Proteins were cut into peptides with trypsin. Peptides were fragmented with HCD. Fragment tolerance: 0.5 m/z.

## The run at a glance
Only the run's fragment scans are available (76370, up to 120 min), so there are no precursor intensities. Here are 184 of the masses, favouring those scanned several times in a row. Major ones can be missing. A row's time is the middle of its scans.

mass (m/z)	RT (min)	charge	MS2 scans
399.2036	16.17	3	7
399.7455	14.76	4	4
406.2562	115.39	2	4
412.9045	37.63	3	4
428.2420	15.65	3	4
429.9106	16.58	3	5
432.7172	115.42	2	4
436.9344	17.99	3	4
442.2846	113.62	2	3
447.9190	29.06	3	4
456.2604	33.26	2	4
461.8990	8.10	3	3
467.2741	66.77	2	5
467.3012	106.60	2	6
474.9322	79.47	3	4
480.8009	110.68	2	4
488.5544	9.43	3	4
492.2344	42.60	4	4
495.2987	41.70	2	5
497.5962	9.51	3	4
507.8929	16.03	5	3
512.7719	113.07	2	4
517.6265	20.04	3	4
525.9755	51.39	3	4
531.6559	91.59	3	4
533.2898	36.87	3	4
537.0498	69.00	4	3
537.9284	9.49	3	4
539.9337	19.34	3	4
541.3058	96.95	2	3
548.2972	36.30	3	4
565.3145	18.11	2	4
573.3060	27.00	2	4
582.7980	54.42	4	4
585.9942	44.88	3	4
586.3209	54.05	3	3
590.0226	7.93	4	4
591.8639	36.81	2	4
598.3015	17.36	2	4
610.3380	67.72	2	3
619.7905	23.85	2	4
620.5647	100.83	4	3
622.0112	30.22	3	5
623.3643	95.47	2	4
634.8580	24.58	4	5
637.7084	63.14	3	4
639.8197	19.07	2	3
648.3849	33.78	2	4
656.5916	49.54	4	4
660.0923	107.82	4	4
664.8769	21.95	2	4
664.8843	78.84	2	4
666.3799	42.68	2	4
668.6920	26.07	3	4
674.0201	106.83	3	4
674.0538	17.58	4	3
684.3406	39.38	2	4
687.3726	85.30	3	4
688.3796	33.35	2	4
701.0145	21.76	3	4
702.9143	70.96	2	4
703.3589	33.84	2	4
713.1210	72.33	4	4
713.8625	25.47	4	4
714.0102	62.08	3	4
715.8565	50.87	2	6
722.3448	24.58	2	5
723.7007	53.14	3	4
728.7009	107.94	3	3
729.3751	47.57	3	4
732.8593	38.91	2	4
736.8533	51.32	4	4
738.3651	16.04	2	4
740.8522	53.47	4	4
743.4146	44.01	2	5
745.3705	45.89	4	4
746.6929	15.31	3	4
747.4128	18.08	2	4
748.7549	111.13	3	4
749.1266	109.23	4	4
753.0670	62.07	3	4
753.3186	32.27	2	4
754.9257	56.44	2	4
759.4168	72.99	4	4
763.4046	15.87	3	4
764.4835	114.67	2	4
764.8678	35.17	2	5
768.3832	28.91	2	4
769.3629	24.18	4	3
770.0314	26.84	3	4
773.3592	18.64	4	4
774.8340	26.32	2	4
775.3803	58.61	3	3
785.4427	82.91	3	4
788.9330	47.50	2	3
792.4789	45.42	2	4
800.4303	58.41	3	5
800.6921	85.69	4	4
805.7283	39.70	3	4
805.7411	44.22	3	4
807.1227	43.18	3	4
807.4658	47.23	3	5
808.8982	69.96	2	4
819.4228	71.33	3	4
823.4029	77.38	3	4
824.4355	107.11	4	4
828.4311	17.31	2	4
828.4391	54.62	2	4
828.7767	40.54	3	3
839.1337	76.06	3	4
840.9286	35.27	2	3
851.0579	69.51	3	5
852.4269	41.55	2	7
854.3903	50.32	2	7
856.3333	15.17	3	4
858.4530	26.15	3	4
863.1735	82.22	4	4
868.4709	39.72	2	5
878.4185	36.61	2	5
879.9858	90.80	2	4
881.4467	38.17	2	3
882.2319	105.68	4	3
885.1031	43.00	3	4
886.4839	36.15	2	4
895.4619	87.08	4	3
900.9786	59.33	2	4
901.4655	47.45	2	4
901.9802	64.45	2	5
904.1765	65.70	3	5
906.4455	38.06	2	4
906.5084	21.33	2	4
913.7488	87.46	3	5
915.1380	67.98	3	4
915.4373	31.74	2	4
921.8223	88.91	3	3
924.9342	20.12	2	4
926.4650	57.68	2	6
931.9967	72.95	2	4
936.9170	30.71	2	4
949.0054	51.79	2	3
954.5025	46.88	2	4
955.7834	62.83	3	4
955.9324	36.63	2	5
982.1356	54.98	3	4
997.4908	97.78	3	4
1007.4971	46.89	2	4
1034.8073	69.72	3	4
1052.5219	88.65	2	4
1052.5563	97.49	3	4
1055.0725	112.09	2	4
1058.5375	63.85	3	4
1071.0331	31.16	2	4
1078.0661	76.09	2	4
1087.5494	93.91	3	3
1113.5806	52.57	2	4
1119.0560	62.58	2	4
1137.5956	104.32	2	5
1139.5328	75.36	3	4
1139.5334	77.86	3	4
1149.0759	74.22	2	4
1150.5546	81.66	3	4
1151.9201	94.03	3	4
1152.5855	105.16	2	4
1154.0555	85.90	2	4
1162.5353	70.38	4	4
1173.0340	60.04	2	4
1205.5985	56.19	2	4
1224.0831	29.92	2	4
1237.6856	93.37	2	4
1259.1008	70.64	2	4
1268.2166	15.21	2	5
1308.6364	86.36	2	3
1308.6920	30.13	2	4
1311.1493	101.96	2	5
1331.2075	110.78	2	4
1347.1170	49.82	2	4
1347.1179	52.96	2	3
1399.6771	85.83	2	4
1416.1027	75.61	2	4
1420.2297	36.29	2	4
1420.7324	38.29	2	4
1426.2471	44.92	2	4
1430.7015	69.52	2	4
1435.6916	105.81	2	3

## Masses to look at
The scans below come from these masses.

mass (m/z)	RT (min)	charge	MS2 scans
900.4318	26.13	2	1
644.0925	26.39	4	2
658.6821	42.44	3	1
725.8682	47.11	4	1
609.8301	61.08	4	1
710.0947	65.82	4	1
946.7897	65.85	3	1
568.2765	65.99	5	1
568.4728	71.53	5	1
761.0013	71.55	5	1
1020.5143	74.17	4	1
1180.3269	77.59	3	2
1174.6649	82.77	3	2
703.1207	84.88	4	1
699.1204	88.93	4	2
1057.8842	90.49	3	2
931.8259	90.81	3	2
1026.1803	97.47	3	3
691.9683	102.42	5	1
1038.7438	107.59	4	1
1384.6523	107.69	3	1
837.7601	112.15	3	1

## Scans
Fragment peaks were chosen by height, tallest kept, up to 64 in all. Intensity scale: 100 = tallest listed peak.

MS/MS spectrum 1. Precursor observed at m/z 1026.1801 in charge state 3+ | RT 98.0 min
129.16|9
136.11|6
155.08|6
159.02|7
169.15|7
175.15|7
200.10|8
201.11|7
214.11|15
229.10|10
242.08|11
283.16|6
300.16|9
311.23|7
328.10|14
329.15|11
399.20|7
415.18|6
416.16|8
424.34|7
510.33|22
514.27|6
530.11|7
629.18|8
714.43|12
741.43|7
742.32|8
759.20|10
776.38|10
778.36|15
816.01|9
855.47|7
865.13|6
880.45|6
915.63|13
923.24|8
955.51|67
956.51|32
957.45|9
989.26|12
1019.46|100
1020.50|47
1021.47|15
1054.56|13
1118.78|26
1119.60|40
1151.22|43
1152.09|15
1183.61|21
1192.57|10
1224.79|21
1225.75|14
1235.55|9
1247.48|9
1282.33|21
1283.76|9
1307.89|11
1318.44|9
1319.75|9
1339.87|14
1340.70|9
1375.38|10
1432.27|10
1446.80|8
Peptide: VNNADDFPNLFRQVQAEVPGSPIFVM[+15.9949]R
Certainty: almost certain
Other candidates: none found
Fragment annotation: 175.15 = y1 | 200.10 = b4²⁺ | 214.11 = b2 | 300.16 = a3 | 311.23 = b3-NH3 | 328.10 = b3 | 399.20 = b4 | 510.33 = y9²⁺ | 514.27 = b5 | 629.18 = b6 | 759.20 = b7-NH3 | 776.38 = b7 | 778.36 = y6 | 816.01 = b14²⁺ | 915.63 = y16²⁺ or b16²⁺ | 955.51 = y25³⁺ | 989.26 = y17²⁺ | 1019.46 = y9 | 1020.50 = y9 iso1 | 1151.22 = y20²⁺ | 1224.79 = y21²⁺ | 1247.48 = b11 | 1282.33 = y22²⁺ | 1319.75 = b24-H2O²⁺ | 1339.87 = y23²⁺ | 1375.38 = y24²⁺ | 1432.27 = y25²⁺ | 1446.80 = y13

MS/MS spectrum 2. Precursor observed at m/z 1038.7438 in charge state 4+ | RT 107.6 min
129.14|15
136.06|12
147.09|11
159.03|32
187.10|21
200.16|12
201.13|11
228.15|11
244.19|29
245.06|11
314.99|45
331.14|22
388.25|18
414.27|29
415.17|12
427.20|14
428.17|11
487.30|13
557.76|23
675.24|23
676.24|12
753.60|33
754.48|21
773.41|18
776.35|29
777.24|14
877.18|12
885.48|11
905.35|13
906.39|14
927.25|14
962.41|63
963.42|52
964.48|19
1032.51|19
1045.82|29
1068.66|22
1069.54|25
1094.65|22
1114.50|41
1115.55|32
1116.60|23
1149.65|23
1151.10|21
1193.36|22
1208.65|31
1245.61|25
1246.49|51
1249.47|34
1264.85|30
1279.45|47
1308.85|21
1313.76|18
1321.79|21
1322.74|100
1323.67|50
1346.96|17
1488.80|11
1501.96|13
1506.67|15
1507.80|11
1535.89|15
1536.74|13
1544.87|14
Peptide: DAQVLDELM[+15.9949]GERTDSFLFHYNFPPYSVGETGMVGSPK at M+2
Certainty: more likely than not
Other candidates: DAQVLDELMGERTDSFLFH[+15.9949]YNFPPYSVGETGMVGSPK at M+2 - less likely
The fragments leave the site open.
Fragment annotation for the leading candidate: 129.14 = y1-H2O | 136.06 = imm Y | 147.09 = y1 | 159.03 = a2 | 187.10 = b2 | 244.19 = y2 | 314.99 = b3 | 331.14 = y3 | 388.25 = y4 | 414.27 = b4 | 487.30 = y5 | 675.24 = y7 | 676.24 = y7 iso1 | 753.60 = y15²⁺ | 776.35 = y8 | 777.24 = y8 iso1 | 905.35 = y9 | 962.41 = y10 | 1208.65 = y32³⁺ | 1246.49 = y33³⁺ | 1249.47 = b21²⁺ | 1279.45 = y34³⁺ | 1322.74 = b22²⁺ | 1501.96 = b25²⁺

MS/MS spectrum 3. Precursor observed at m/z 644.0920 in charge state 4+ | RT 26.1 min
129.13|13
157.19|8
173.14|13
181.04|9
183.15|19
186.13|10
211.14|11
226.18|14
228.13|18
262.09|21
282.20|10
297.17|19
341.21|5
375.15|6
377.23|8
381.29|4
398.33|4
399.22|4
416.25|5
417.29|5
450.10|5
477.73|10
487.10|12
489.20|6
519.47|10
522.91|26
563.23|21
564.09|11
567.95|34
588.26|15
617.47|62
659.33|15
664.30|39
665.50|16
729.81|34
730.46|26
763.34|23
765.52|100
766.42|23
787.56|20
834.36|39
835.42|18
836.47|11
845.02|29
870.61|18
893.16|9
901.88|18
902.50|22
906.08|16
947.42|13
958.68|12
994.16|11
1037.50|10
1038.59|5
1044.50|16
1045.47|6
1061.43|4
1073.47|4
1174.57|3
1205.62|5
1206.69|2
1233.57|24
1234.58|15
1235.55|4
Peptide: IHRQIYEHGVPQAPLAVTGETEK
Certainty: almost certain
Other candidates: none found
Fragment annotation: 129.13 = y1-H2O | 282.20 = y5²⁺ | 377.23 = y3 | 487.10 = b12³⁺ | 489.20 = y4-NH3 | 522.91 = y10²⁺ | 563.23 = y5 | 567.95 = b9²⁺ | 617.47 = b10²⁺ | 664.30 = y6 | 729.81 = b12²⁺ | 763.34 = y7 | 765.52 = b13²⁺ | 834.36 = y8 | 835.42 = y8 iso1 | 870.61 = b15²⁺ | 906.08 = b16²⁺ | 947.42 = y9 | 1044.50 = y10 | 1045.47 = y10 iso1 | 1233.57 = b10 | 1234.58 = b10 iso1

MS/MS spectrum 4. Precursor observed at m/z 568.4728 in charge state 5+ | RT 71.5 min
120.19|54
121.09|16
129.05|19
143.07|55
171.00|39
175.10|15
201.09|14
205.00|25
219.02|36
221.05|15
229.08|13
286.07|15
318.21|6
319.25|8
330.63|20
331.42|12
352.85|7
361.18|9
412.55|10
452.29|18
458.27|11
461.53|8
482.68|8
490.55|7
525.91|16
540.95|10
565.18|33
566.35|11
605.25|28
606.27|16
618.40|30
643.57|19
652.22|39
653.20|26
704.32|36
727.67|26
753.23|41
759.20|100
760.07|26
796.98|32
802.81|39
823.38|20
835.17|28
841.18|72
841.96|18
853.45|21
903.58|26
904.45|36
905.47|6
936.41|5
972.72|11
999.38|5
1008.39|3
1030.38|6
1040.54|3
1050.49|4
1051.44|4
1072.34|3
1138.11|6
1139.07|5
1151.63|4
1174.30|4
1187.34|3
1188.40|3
Peptide: FGIDMN[+0.9840]TDHTLEEVGKQFDVTRER
Certainty: more likely than not
Other candidates: none found
Fragment annotation: 120.19 = imm F | 175.10 = y1 | 205.00 = b2 | 286.07 = y2-H2O | 318.21 = b3 | 330.63 = y5²⁺ | 525.91 = y8²⁺ or y13-H2O³⁺ | 565.18 = precursor-H2O⁵⁺ | 618.40 = y10²⁺ | 753.23 = b13²⁺ | 759.20 = y19³⁺ | 796.98 = y13²⁺ | 802.81 = b14²⁺ or y20³⁺ | 841.18 = y21³⁺ | 853.45 = y14²⁺ | 904.45 = y15²⁺ | 972.72 = y16²⁺ | 1030.38 = y17²⁺ | 1050.49 = y8 | 1138.11 = y19²⁺

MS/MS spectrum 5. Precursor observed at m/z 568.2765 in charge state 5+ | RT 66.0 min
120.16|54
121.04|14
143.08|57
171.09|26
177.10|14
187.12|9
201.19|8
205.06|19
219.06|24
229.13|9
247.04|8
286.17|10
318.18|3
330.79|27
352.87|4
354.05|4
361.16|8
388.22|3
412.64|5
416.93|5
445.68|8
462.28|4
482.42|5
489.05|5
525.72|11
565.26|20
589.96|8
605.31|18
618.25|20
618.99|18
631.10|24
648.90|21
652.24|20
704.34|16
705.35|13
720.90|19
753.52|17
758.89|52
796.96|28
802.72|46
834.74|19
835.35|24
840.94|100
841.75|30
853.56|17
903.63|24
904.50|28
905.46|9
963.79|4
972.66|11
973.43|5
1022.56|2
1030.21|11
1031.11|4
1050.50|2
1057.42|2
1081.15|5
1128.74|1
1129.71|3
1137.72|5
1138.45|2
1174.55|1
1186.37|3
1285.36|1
Peptide: FGIDMNTDHTLEEVGKQFDVTRER
Certainty: almost certain
Other candidates: none found
Fragment annotation: 120.16 = imm F | 177.10 = a2 | 187.12 = b2-H2O | 205.06 = b2 | 286.17 = y2-H2O | 318.18 = b3 | 330.79 = y5²⁺ | 388.22 = y6²⁺ | 525.72 = y8²⁺ or y13-H2O³⁺ | 589.96 = y9²⁺ | 618.25 = y10²⁺ | 648.90 = y16³⁺ | 720.90 = y18³⁺ or b19-H2O³⁺ | 758.89 = y19³⁺ | 796.96 = y13²⁺ | 802.72 = y20³⁺ | 840.94 = y21³⁺ | 853.56 = y14²⁺ | 972.66 = y16²⁺ | 1030.21 = y17²⁺ | 1050.50 = y8 | 1137.72 = y19²⁺

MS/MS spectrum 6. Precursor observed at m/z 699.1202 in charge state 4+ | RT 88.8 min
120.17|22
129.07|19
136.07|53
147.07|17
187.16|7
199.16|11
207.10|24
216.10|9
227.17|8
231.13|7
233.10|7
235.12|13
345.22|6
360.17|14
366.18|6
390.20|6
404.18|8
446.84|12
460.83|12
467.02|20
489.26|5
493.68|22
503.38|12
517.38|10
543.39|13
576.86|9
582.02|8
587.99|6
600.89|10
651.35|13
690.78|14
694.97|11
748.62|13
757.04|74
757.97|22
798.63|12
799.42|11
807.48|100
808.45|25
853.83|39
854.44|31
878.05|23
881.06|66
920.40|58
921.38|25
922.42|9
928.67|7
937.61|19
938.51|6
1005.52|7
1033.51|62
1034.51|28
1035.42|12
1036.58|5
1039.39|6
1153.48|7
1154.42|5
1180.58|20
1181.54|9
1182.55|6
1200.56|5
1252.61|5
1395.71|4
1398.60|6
Peptide: YAGERVMLLFTNPTDVERLVEGGVK
Certainty: about even
Other candidates: YAGERVMLLFTNPTDVERIVEGGVK - about even
The sequence fits with Ile and with Leu.
Fragment annotation for the leading candidate: 120.17 = imm F | 129.07 = y1-H2O | 136.07 = imm Y | 147.07 = y1 | 207.10 = a2 | 235.12 = b2 | 360.17 = y4 | 404.18 = b7²⁺ | 460.83 = b8²⁺ | 467.02 = y13³⁺ | 489.26 = y5 | 493.68 = y9²⁺ | 517.38 = b9²⁺ | 543.39 = y10²⁺ | 600.89 = y11²⁺ | 651.35 = y12²⁺ | 694.97 = precursor-H2O⁴⁺ | 757.04 = y14²⁺ | 798.63 = y15-H2O²⁺ | 807.48 = y15²⁺ | 853.83 = y23³⁺ | 881.06 = y16²⁺ | 920.40 = b8 | 921.38 = b8 iso1 | 928.67 = y17-H2O²⁺ | 937.61 = y17²⁺ | 1005.52 = a9 | 1033.51 = b9 | 1034.51 = b9 iso1 | 1180.58 = b10 | 1181.54 = b10 iso1 | 1200.56 = y11 | 1395.71 = b12 | 1398.60 = y13

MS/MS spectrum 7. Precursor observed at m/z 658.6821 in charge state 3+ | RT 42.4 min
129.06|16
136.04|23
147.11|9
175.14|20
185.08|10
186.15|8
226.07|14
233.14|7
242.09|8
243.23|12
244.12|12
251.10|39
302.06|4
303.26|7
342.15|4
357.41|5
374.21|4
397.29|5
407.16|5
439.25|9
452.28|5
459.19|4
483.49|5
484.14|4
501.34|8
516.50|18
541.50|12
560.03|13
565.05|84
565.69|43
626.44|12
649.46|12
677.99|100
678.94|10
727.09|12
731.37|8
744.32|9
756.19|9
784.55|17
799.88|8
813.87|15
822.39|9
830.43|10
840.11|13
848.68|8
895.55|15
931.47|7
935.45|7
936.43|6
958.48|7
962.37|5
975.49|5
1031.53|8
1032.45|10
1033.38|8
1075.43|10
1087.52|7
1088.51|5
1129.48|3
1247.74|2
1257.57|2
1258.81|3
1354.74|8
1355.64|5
Peptide: unassigned

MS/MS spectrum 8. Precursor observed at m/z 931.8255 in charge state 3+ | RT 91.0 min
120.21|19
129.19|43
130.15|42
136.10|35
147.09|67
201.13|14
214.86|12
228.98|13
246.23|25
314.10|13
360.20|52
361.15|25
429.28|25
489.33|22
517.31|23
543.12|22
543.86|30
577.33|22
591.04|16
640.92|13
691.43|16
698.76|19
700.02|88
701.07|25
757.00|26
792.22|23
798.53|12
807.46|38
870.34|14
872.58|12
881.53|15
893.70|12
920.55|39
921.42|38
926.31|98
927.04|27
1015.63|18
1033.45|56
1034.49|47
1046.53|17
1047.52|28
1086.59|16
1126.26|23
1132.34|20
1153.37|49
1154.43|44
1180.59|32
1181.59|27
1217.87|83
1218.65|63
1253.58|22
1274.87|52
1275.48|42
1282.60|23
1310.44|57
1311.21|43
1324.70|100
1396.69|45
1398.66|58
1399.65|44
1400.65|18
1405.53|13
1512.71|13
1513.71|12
Peptide: YAGERVMLLFTNPTDVERLVEGGVK
Certainty: about even
Other candidates: YAGERVMLLFTNPTDVERIVEGGVK - about even
The sequence fits with Ile and with Leu.
Fragment annotation for the leading candidate: 120.21 = imm F | 129.19 = y1-H2O | 136.10 = imm Y | 147.09 = y1 | 246.23 = y2 | 360.20 = y4 | 489.33 = y5 | 517.31 = b9²⁺ | 577.33 = b5 | 591.04 = b10²⁺ | 698.76 = b12²⁺ or b18³⁺ | 700.02 = y13²⁺ | 757.00 = y14²⁺ | 798.53 = y15-H2O²⁺ | 807.46 = y15²⁺ or b7 | 920.55 = b8 | 1015.63 = b9-H2O | 1033.45 = b9 | 1034.49 = b9 iso1 | 1047.52 = b18²⁺ | 1153.37 = b20²⁺ | 1180.59 = b10 | 1181.59 = b10 iso1 | 1217.87 = b21²⁺ | 1253.58 = a11 | 1274.87 = b23²⁺ | 1398.66 = y13 | 1399.65 = y13 iso1 | 1512.71 = y14 | 1513.71 = y14 iso1

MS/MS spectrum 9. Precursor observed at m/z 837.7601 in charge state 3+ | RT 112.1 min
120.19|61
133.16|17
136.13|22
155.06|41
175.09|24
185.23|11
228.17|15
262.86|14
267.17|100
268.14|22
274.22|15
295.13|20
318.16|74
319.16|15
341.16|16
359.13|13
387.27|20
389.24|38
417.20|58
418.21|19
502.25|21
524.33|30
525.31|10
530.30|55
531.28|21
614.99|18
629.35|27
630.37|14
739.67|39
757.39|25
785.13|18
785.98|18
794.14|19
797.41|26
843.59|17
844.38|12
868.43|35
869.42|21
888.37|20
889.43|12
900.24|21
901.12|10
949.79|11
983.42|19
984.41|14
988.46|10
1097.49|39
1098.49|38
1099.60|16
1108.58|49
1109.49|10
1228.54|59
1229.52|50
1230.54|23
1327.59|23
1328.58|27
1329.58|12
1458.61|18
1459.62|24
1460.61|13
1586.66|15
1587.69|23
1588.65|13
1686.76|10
Peptide: not identified

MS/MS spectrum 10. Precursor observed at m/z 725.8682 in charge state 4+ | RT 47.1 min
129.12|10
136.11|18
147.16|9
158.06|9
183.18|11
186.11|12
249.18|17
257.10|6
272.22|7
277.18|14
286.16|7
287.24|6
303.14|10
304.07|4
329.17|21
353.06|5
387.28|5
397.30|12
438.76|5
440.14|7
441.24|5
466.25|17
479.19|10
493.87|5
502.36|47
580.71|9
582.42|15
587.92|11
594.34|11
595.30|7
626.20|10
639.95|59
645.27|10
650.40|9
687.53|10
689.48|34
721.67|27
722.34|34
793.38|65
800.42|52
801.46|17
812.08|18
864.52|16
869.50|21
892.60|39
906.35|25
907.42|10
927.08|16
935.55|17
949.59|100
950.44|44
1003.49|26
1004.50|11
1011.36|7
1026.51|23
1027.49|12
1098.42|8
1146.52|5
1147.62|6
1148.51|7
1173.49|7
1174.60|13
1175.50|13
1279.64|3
Peptide: NAAFK[+42.0106]LLPEHDVAYDGNPLAQQHGPR
Certainty: less likely
Other candidates: none found
Fragment annotation: 129.12 = b3²⁺ | 136.11 = imm Y | 158.06 = a2 or y1-NH3 | 186.11 = b2 | 257.10 = b3 | 272.22 = y2 | 329.17 = y3 | 387.28 = b4-NH3 | 397.30 = y7²⁺ | 466.25 = y4 | 502.36 = y9²⁺ | 582.42 = b10²⁺ | 587.92 = y11²⁺ | 594.34 = y5 | 639.95 = b11²⁺ | 645.27 = y12²⁺ | 689.48 = b12²⁺ | 722.34 = y6 | 793.38 = y7 | 800.42 = b7 | 801.46 = b7 iso1 | 812.08 = y15²⁺ | 869.50 = y16²⁺ or a8 | 892.60 = b16²⁺ | 906.35 = y8 | 907.42 = y8 iso1 | 949.59 = b17²⁺ | 1003.49 = y9 | 1004.50 = y9 iso1 | 1026.51 = b9 | 1027.49 = b9 iso1 | 1146.52 = b10-NH3 | 1174.60 = y11

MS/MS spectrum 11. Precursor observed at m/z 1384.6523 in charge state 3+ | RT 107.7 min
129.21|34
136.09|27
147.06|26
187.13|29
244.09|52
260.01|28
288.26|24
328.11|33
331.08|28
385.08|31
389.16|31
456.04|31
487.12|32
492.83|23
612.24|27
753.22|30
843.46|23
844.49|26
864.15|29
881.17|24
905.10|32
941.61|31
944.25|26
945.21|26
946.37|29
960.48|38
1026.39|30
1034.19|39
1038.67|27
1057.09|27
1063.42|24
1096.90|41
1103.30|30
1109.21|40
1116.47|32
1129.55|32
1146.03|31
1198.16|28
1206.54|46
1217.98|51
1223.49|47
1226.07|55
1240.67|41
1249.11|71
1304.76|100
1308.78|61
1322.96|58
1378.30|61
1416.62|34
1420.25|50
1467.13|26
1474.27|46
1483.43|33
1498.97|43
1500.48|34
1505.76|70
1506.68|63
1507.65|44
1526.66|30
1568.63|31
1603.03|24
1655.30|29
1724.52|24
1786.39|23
Peptide: DAQVLDELM[+15.9949]GERTDSFLFHYNFPPYSVGETGMVGSPK at M+2
Certainty: more likely than not
Other candidates: none found
Fragment annotation: 129.21 = y1-H2O | 136.09 = imm Y | 147.06 = y1 | 187.13 = b2 | 244.09 = y2 | 331.08 = y3 | 487.12 = y5 | 1034.19 = y19²⁺ | 1322.96 = b22²⁺ | 1378.30 = precursor-H2O³⁺ | 1420.25 = b24²⁺ | 1467.13 = y26²⁺ | 1505.76 = y15 | 1506.68 = y15 iso1

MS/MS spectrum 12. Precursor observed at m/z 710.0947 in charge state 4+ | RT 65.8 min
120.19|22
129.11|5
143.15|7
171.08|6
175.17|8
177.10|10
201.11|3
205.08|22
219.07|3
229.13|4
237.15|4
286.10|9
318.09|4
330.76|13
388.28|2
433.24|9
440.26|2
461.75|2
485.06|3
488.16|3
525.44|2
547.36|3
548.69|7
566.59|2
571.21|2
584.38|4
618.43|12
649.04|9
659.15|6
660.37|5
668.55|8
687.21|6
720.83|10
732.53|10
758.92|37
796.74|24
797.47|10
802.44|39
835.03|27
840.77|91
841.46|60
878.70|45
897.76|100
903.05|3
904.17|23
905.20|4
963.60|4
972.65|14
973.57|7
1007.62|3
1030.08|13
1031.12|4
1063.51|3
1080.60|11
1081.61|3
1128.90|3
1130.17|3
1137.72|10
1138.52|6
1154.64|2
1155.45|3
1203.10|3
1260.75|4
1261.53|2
The same neutral mass as scan 5, at another charge and at about the same time. Recurring here: scan 5's y6²⁺, y10²⁺, y16²⁺, y16³⁺, y17²⁺, y19²⁺, y19³⁺ and y21³⁺.
Peptide: FGIDMNTDHTLEEVGKQFDVTRER
Certainty: almost certain
Other candidates: none found
Fragment annotation: 120.19 = imm F | 175.17 = y1 | 177.10 = a2 | 205.08 = b2 | 286.10 = y2-H2O | 318.09 = b3 | 330.76 = y5²⁺ | 388.28 = y6²⁺ | 433.24 = b4 | 461.75 = y7²⁺ | 618.43 = y10²⁺ | 649.04 = y16³⁺ | 720.83 = y18³⁺ or b19-H2O³⁺ | 732.53 = y12²⁺ | 758.92 = y19³⁺ | 796.74 = y13²⁺ or y20-H2O³⁺ | 840.77 = y21³⁺ | 878.70 = y22³⁺ | 897.76 = y23³⁺ | 904.17 = y15²⁺ | 963.60 = y16-H2O²⁺ | 972.65 = y16²⁺ | 1030.08 = y17²⁺ | 1080.60 = y18²⁺ or b19-H2O²⁺ | 1130.17 = b20-H2O²⁺ | 1137.72 = y19²⁺ | 1203.10 = y20²⁺ | 1260.75 = y21²⁺

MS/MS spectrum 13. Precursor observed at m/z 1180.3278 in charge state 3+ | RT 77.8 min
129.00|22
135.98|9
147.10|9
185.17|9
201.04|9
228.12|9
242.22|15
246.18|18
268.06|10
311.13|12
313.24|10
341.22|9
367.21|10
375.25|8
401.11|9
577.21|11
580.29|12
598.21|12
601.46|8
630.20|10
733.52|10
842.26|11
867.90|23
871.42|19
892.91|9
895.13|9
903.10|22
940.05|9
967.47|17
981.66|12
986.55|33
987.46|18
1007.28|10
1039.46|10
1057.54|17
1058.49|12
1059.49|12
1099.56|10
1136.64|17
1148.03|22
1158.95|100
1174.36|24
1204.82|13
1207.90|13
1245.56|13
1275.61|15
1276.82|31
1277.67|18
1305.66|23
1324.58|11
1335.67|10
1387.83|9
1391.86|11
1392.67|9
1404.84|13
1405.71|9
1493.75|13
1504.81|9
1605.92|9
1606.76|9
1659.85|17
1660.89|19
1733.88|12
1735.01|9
Peptide: IGGIGTVPVGRVETGVLKPGM[+15.9949]VVTFAPVNVTTEVK at M+1
Certainty: less likely
Other candidates: none found
Fragment annotation: 147.10 = y1 | 228.12 = b3 | 246.18 = y2 | 313.24 = a4 | 341.22 = b4 | 375.25 = y3 | 577.21 = y5 | 580.29 = b7-H2O | 598.21 = b7 | 630.20 = b20³⁺ | 867.90 = b18²⁺ | 871.42 = y8-H2O | 903.10 = y17²⁺ | 967.47 = y18²⁺ | 986.55 = y9 | 987.46 = y9 iso1 | 1057.54 = y10 | 1058.49 = y10 iso1 | 1158.95 = b24-H2O²⁺ | 1174.36 = precursor-H2O³⁺ | 1276.82 = b26²⁺ | 1305.66 = y12 | 1387.83 = y13-NH3 | 1404.84 = y13 | 1405.71 = y13 iso1 | 1605.92 = b17 | 1606.76 = b17 iso1 | 1733.88 = b18 | 1735.01 = b18 iso1

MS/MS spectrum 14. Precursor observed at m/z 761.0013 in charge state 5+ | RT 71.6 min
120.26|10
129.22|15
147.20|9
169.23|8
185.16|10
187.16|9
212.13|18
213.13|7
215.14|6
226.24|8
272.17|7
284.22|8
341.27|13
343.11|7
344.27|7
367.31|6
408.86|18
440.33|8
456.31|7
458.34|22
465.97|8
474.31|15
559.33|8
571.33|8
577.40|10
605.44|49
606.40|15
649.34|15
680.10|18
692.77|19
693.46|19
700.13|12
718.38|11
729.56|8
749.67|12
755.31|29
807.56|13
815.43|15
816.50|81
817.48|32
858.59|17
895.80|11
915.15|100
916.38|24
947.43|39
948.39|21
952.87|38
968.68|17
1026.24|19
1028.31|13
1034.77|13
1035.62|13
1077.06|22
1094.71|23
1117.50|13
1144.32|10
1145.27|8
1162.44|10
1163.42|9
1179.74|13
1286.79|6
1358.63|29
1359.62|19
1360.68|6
Peptide: RSTIFPNMIGLTIAVHNGRQHVPVFVTDEMVGHK
Certainty: almost certain
Other candidates: none found
Fragment annotation: 120.26 = imm F | 129.22 = a1 | 147.20 = y1 | 226.24 = b2-H2O | 284.22 = y2 | 341.27 = y3 | 408.86 = b7²⁺ | 458.34 = b4 | 474.31 = b8²⁺ | 559.33 = b10²⁺ | 571.33 = y5 | 577.40 = a5 | 605.44 = b5 | 606.40 = b5 iso1 | 680.10 = y12²⁺ | 729.56 = y13²⁺ | 815.43 = y7 | 816.50 = b7 | 817.48 = b7 iso1 | 895.80 = y24³⁺ | 947.43 = b8 | 948.39 = b8 iso1 | 968.68 = y17²⁺ | 1034.77 = b28³⁺ | 1117.50 = b10 | 1358.63 = y12 | 1359.62 = y12 iso1

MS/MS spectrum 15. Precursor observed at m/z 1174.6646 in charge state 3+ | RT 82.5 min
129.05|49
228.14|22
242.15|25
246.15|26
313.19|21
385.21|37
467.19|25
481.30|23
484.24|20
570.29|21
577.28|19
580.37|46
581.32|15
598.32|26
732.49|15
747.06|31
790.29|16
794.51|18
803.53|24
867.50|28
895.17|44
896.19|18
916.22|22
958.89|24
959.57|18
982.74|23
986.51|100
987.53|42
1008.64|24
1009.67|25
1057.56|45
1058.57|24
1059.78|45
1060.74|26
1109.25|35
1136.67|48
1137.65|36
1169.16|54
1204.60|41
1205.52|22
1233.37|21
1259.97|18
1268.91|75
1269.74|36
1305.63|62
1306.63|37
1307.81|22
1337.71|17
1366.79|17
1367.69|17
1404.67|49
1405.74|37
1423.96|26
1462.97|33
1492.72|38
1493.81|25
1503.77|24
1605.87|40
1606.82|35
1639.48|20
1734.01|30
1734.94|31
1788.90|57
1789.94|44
Peptide: IGGIGTVPVGRVETGVLKPGMVVTFAPVNVTTEVK
Certainty: almost certain
Other candidates: none found
Fragment annotation: 129.05 = y1-H2O | 228.14 = b3 or y2-H2O | 246.15 = y2 | 313.19 = a4 | 481.30 = b6-H2O | 570.29 = a7 | 577.28 = y5 | 580.37 = b7-H2O | 581.32 = b7-H2O iso1 | 598.32 = b7 | 747.06 = b16²⁺ | 790.29 = y7 | 794.51 = b9 or b17-H2O²⁺ | 803.53 = b17²⁺ | 867.50 = b18²⁺ | 895.17 = y17²⁺ | 916.22 = b19²⁺ | 958.89 = y18²⁺ | 982.74 = b30³⁺ | 986.51 = y9 | 987.53 = y9 iso1 | 1008.64 = y29³⁺ | 1057.56 = y10 | 1058.57 = y10 iso1 | 1059.78 = b22²⁺ | 1109.25 = b23²⁺ | 1204.60 = y11 | 1205.52 = y11 iso1 | 1233.37 = b25²⁺ | 1268.91 = b26²⁺ | 1305.63 = y12 | 1306.63 = y12 iso1 | 1366.79 = b28²⁺ | 1404.67 = y13 | 1405.74 = y13 iso1 | 1423.96 = b29²⁺ | 1462.97 = y28²⁺ | 1492.72 = b16 | 1493.81 = b16 iso1 | 1503.77 = y14 | 1605.87 = b17 | 1606.82 = b17 iso1 | 1734.01 = b18 | 1734.94 = b18 iso1 | 1788.90 = y17 | 1789.94 = y17 iso1

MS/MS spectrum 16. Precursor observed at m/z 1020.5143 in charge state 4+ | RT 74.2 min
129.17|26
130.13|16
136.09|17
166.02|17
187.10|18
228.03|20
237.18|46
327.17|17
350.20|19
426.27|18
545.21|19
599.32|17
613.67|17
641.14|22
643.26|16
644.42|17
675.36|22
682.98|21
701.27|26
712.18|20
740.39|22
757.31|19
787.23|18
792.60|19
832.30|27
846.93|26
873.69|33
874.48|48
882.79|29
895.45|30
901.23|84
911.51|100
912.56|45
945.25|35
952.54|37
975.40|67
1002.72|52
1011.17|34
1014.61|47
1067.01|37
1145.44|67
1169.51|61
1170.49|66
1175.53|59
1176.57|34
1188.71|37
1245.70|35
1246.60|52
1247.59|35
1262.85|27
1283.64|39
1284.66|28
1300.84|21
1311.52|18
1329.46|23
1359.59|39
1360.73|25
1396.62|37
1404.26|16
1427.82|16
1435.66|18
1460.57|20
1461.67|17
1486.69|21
Peptide: RWSDGLHQAVEAKEGVQIQNENQTLASITFQNYFR at M+1
Certainty: highly likely
Other candidates: RWSDGLHQAVEAKEGVEIQNENQTLASITFQNYFR - less likely
More than one peptide fits the precursor and some of the fragments.
Fragment annotation for the leading candidate: 129.17 = a1 | 136.09 = imm Y | 545.21 = b4 | 599.32 = y4 | 873.69 = b23³⁺ | 874.48 = y6 | 975.40 = y7 | 1002.72 = b18²⁺ | 1067.01 = b19²⁺ | 1175.53 = y9 | 1176.57 = y9 iso1 | 1188.71 = b21²⁺ | 1245.70 = b22²⁺ | 1246.60 = y10 | 1247.59 = y10 iso1 | 1300.84 = y22²⁺ or b23-H2O²⁺ | 1359.59 = y11 | 1360.73 = y11 iso1 | 1460.57 = y12 | 1486.69 = b27-H2O²⁺

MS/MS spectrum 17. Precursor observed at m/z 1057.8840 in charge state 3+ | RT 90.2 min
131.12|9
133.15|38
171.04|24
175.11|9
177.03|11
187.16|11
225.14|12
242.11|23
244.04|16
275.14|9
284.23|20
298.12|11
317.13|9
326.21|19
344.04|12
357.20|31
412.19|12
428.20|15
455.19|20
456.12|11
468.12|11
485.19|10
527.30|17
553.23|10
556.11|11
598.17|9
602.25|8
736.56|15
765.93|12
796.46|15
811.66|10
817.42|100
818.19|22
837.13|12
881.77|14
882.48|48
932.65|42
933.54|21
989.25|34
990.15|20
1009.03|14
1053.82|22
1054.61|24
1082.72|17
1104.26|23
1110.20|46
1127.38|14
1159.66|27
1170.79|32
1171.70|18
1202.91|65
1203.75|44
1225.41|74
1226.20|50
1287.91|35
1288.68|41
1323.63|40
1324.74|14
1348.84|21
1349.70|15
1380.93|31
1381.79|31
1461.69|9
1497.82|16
Peptide: VALQDAGLSVSDINDVILVGGQ[+0.9840]TRM[+15.9949]PMVQK
Certainty: less likely
Other candidates: VALQDAGLSVSDIDDVILVGGQTRM[+15.9949]PMVQK - less likely
Fragment annotation for the leading candidate: 171.04 = b2 | 275.14 = y2 | 284.23 = b3 | 357.20 = y3-NH3 | 412.19 = b4 | 527.30 = b5 | 598.17 = b6 | 602.25 = y5 | 882.48 = y25³⁺ | 1009.03 = y18²⁺ | 1202.91 = y22²⁺ | 1287.91 = y24²⁺ | 1323.63 = y25²⁺ | 1348.84 = y12 | 1349.70 = y12 iso1 | 1380.93 = y26²⁺ | 1461.69 = y13

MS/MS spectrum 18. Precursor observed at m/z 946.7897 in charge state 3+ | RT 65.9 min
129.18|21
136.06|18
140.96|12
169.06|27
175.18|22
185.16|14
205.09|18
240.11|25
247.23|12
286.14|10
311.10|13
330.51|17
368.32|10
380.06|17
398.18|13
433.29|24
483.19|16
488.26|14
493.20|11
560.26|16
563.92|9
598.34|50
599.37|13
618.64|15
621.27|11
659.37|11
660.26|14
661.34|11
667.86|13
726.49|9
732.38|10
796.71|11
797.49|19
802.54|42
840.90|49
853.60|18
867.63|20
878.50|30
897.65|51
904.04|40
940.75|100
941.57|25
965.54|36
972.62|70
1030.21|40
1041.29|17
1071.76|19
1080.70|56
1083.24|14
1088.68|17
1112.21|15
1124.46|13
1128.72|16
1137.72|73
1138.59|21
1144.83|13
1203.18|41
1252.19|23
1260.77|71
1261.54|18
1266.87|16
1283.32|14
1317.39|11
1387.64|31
Peptide: FGIDMNTDHTLEEVGKQFDVTRER at M+1
Certainty: almost certain
Other candidates: none found
Fragment annotation: 175.18 = y1 | 205.09 = b2 | 286.14 = y2-H2O | 433.29 = b4 | 660.26 = y5 or b6-H2O | 667.86 = y11²⁺ | 732.38 = y12²⁺ | 840.90 = y21³⁺ | 853.60 = y14²⁺ | 878.50 = y22³⁺ | 897.65 = y23³⁺ | 904.04 = y15²⁺ | 940.75 = precursor-H2O³⁺ | 972.62 = y16²⁺ | 1030.21 = y17²⁺ | 1071.76 = y18-H2O²⁺ | 1080.70 = y18²⁺ | 1128.72 = y19-H2O²⁺ | 1137.72 = y19²⁺ | 1203.18 = y20²⁺ | 1260.77 = y21²⁺ | 1317.39 = y22²⁺

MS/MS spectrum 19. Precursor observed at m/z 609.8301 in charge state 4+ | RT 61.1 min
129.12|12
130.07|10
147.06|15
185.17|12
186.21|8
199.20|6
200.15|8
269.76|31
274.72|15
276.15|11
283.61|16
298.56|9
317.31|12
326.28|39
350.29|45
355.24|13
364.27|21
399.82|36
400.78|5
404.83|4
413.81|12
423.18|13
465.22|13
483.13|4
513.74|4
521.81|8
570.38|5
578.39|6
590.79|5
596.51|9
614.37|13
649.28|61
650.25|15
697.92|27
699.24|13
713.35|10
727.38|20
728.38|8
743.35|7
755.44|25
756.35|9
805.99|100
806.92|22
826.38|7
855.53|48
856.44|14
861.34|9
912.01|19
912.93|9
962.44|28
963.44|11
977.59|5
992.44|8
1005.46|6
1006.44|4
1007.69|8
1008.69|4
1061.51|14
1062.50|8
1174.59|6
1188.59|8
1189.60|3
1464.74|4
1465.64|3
Peptide: RKPTMLVTDLTLRFDPEFEK
Certainty: almost certain
Other candidates: none found
Fragment annotation: 129.12 = a1 | 147.06 = y1 | 276.15 = y2 | 364.27 = b6²⁺ or b3-H2O | 413.81 = b7²⁺ | 423.18 = y3 | 465.22 = b4-H2O | 483.13 = b4 | 521.81 = b9²⁺ | 578.39 = b10²⁺ | 590.79 = y9²⁺ | 614.37 = b5 | 649.28 = y5 | 650.25 = y5 iso1 | 697.92 = y11²⁺ | 727.38 = b6 | 728.38 = b6 iso1 | 755.44 = y12²⁺ | 805.99 = y13²⁺ | 826.38 = b7 | 855.53 = y14²⁺ | 912.01 = y15²⁺ | 977.59 = y16²⁺ | 1007.69 = b17²⁺

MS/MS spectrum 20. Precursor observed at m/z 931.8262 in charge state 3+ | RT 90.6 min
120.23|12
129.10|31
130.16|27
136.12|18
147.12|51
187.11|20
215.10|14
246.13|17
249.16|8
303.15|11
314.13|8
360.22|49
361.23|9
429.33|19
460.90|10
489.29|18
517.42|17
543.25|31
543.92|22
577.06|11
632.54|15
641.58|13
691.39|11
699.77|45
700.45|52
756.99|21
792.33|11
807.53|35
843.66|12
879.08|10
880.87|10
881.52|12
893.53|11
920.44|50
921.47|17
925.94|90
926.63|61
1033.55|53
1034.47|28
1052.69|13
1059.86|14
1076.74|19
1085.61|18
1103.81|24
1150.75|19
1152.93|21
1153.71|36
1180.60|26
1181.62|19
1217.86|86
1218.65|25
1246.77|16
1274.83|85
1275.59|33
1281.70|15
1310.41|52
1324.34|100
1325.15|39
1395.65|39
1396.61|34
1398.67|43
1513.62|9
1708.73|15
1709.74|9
Peptide: YAGERVMLLFTNPTDVERLVEGGVK
Certainty: about even
Other candidates: YAGERVMLLFTNPTDVERIVEGGVK - about even
The sequence fits with Ile and with Leu.
Fragment annotation for the leading candidate: 120.23 = imm F | 129.10 = y1-H2O | 136.12 = imm Y | 147.12 = y1 | 246.13 = y2 | 303.15 = y3 | 360.22 = y4 | 361.23 = y4 iso1 | 429.33 = y8²⁺ | 460.90 = b8²⁺ | 489.29 = y5 | 517.42 = b9²⁺ | 543.25 = y10²⁺ | 641.58 = b11²⁺ | 699.77 = y13²⁺ | 756.99 = y14²⁺ | 807.53 = y15²⁺ | 880.87 = y16²⁺ | 920.44 = b8 | 921.47 = b8 iso1 | 925.94 = precursor-H2O³⁺ | 1033.55 = b9 | 1034.47 = b9 iso1 | 1059.86 = y19²⁺ | 1085.61 = y10 | 1103.81 = b19²⁺ | 1152.93 = b20²⁺ | 1180.60 = b10 | 1181.62 = b10 iso1 | 1217.86 = b21²⁺ | 1274.83 = b23²⁺ | 1281.70 = b11 | 1324.34 = b24²⁺ | 1395.65 = b12 | 1396.61 = b12 iso1 | 1398.67 = y13 | 1708.73 = b15 | 1709.74 = b15 iso1

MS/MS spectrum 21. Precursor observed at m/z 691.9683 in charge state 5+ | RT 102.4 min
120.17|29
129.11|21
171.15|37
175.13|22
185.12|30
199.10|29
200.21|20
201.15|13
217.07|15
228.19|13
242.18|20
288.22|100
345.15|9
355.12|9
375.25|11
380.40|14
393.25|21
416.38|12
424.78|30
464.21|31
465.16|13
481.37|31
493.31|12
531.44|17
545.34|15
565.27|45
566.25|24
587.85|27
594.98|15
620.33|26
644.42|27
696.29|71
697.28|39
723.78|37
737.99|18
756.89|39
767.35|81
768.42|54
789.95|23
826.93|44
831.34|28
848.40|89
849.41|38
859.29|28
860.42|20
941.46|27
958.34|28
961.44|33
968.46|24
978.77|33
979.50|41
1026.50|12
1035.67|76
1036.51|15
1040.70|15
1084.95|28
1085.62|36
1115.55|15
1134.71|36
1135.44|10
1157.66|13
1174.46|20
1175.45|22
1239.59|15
Peptide: QNHINLGAIQVVVLDEADRMYDLGFIKDIR
Certainty: almost certain
Other candidates: none found
Fragment annotation: 175.13 = y1 | 288.22 = y2 | 424.78 = b8²⁺ or y7²⁺ | 481.37 = b9²⁺ or y8²⁺ | 493.31 = b4 | 545.34 = b10²⁺ | 594.98 = b11²⁺ | 620.33 = y10²⁺ | 644.42 = y5 or b12²⁺ | 696.29 = b19³⁺ | 723.78 = y18³⁺ | 756.89 = y19³⁺ | 789.95 = y20³⁺ | 831.34 = b8-NH3 or y7-NH3 | 848.40 = y7 or b8 | 961.44 = b9 or y8 | 978.77 = y16²⁺ | 1026.50 = y27³⁺ or y17-H2O²⁺ | 1035.67 = y17²⁺ | 1084.95 = y18²⁺ | 1134.71 = y19²⁺ | 1239.59 = y10

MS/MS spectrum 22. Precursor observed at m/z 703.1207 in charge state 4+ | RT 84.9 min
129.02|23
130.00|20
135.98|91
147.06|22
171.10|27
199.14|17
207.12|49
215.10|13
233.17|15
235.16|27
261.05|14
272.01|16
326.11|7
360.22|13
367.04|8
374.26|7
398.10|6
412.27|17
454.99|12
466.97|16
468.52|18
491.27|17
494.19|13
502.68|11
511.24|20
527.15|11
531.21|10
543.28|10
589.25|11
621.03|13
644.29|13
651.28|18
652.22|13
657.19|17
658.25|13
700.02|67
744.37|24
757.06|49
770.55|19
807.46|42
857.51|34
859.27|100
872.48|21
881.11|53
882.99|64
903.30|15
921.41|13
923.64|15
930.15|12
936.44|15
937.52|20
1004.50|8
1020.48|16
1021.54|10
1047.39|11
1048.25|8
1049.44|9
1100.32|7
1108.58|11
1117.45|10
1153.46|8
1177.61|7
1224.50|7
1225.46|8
Peptide: YAGERVM[+15.9949]LLFTNPTDVERLVEGGVK
Certainty: about even
Other candidates: YAGERVM[+15.9949]LLFTNPTDVERIVEGGVK - about even
The sequence fits with Ile and with Leu.
Fragment annotation for the leading candidate: 129.02 = y1-H2O | 135.98 = imm Y | 147.06 = y1 | 207.12 = a2 | 235.16 = b2 | 360.22 = y4 | 412.27 = b7²⁺ | 543.28 = y10²⁺ | 651.28 = y12²⁺ | 700.02 = y13²⁺ | 757.06 = y14²⁺ | 807.46 = y15²⁺ | 857.51 = y8 | 859.27 = y23³⁺ | 881.11 = y16²⁺ | 882.99 = y24³⁺ | 936.44 = b8 | 937.52 = y17²⁺ | 1049.44 = b9 | 1117.45 = y20²⁺ | 1225.46 = b21²⁺

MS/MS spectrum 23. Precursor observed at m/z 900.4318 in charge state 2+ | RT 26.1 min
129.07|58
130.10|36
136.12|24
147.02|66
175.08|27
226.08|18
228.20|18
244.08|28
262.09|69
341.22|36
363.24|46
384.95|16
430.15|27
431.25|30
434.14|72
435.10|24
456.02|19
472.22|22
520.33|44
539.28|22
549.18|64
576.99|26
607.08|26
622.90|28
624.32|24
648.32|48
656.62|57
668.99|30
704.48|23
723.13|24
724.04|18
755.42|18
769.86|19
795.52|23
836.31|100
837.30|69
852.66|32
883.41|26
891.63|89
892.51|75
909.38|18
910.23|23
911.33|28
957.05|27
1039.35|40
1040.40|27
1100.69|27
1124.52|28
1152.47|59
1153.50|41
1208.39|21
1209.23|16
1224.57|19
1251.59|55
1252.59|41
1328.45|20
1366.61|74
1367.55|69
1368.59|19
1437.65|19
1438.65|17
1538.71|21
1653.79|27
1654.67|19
Peptide: [-17.0265]-QQSNDRAQQIVDATDK
Certainty: almost certain
Other candidates: none found
Fragment annotation: 129.07 = y1-H2O | 147.02 = y1 | 244.08 = y2-H2O | 262.09 = y2 | 363.24 = y3 | 434.14 = y4 | 435.10 = y4 iso1 | 520.33 = b9²⁺ | 549.18 = y5 | 576.99 = b10²⁺ | 622.90 = y11²⁺ | 648.32 = y6 | 769.86 = b14²⁺ | 891.63 = precursor-H2O²⁺ | 911.33 = b8 | 1039.35 = b9 | 1040.40 = b9 iso1 | 1124.52 = a10 | 1152.47 = b10 | 1153.50 = b10 iso1 | 1251.59 = b11 | 1252.59 = b11 iso1 | 1366.61 = b12 | 1367.55 = b12 iso1 | 1437.65 = b13 | 1438.65 = b13 iso1 | 1538.71 = b14 | 1653.79 = b15 | 1654.67 = b15 iso1

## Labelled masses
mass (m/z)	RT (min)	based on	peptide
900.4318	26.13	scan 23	[-17.0265]-QQSNDRAQQIVDATDK
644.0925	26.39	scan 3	IHRQIYEHGVPQAPLAVTGETEK
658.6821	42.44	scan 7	unassigned
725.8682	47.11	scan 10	NAAFK[+42.0106]LLPEHDVAYDGNPLAQQHGPR (only a guess)
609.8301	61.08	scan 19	RKPTMLVTDLTLRFDPEFEK
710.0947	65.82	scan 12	FGIDMNTDHTLEEVGKQFDVTRER
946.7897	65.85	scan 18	FGIDMNTDHTLEEVGKQFDVTRER at M+1
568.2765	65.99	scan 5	FGIDMNTDHTLEEVGKQFDVTRER
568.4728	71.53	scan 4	FGIDMN[+0.9840]TDHTLEEVGKQFDVTRER (uncertain)
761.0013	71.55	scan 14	RSTIFPNMIGLTIAVHNGRQHVPVFVTDEMVGHK
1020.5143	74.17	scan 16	RWSDGLHQAVEAKEGVQIQNENQTLASITFQNYFR at M+1
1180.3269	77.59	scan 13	IGGIGTVPVGRVETGVLKPGM[+15.9949]VVTFAPVNVTTEVK at M+1 (only a guess)
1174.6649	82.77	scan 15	IGGIGTVPVGRVETGVLKPGMVVTFAPVNVTTEVK
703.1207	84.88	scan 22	YAGERVM[+15.9949]LLFTNPTDVERLVEGGVK (I or L uncertain)
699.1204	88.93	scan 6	YAGERVMLLFTNPTDVERLVEGGVK (I or L uncertain)
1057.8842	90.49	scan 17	VALQDAGLSVSDINDVILVGGQ[+0.9840]TRM[+15.9949]PMVQK (only a guess)
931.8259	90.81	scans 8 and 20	YAGERVMLLFTNPTDVERLVEGGVK (I or L uncertain)
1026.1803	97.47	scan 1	VNNADDFPNLFRQVQAEVPGSPIFVM[+15.9949]R
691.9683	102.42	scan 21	QNHINLGAIQVVVLDEADRMYDLGFIKDIR
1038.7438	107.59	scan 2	DAQVLDELM[+15.9949]GERTDSFLFHYNFPPYSVGETGMVGSPK at M+2 (site uncertain)
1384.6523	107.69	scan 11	DAQVLDELM[+15.9949]GERTDSFLFHYNFPPYSVGETGMVGSPK at M+2 (uncertain)
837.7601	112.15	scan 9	unassigned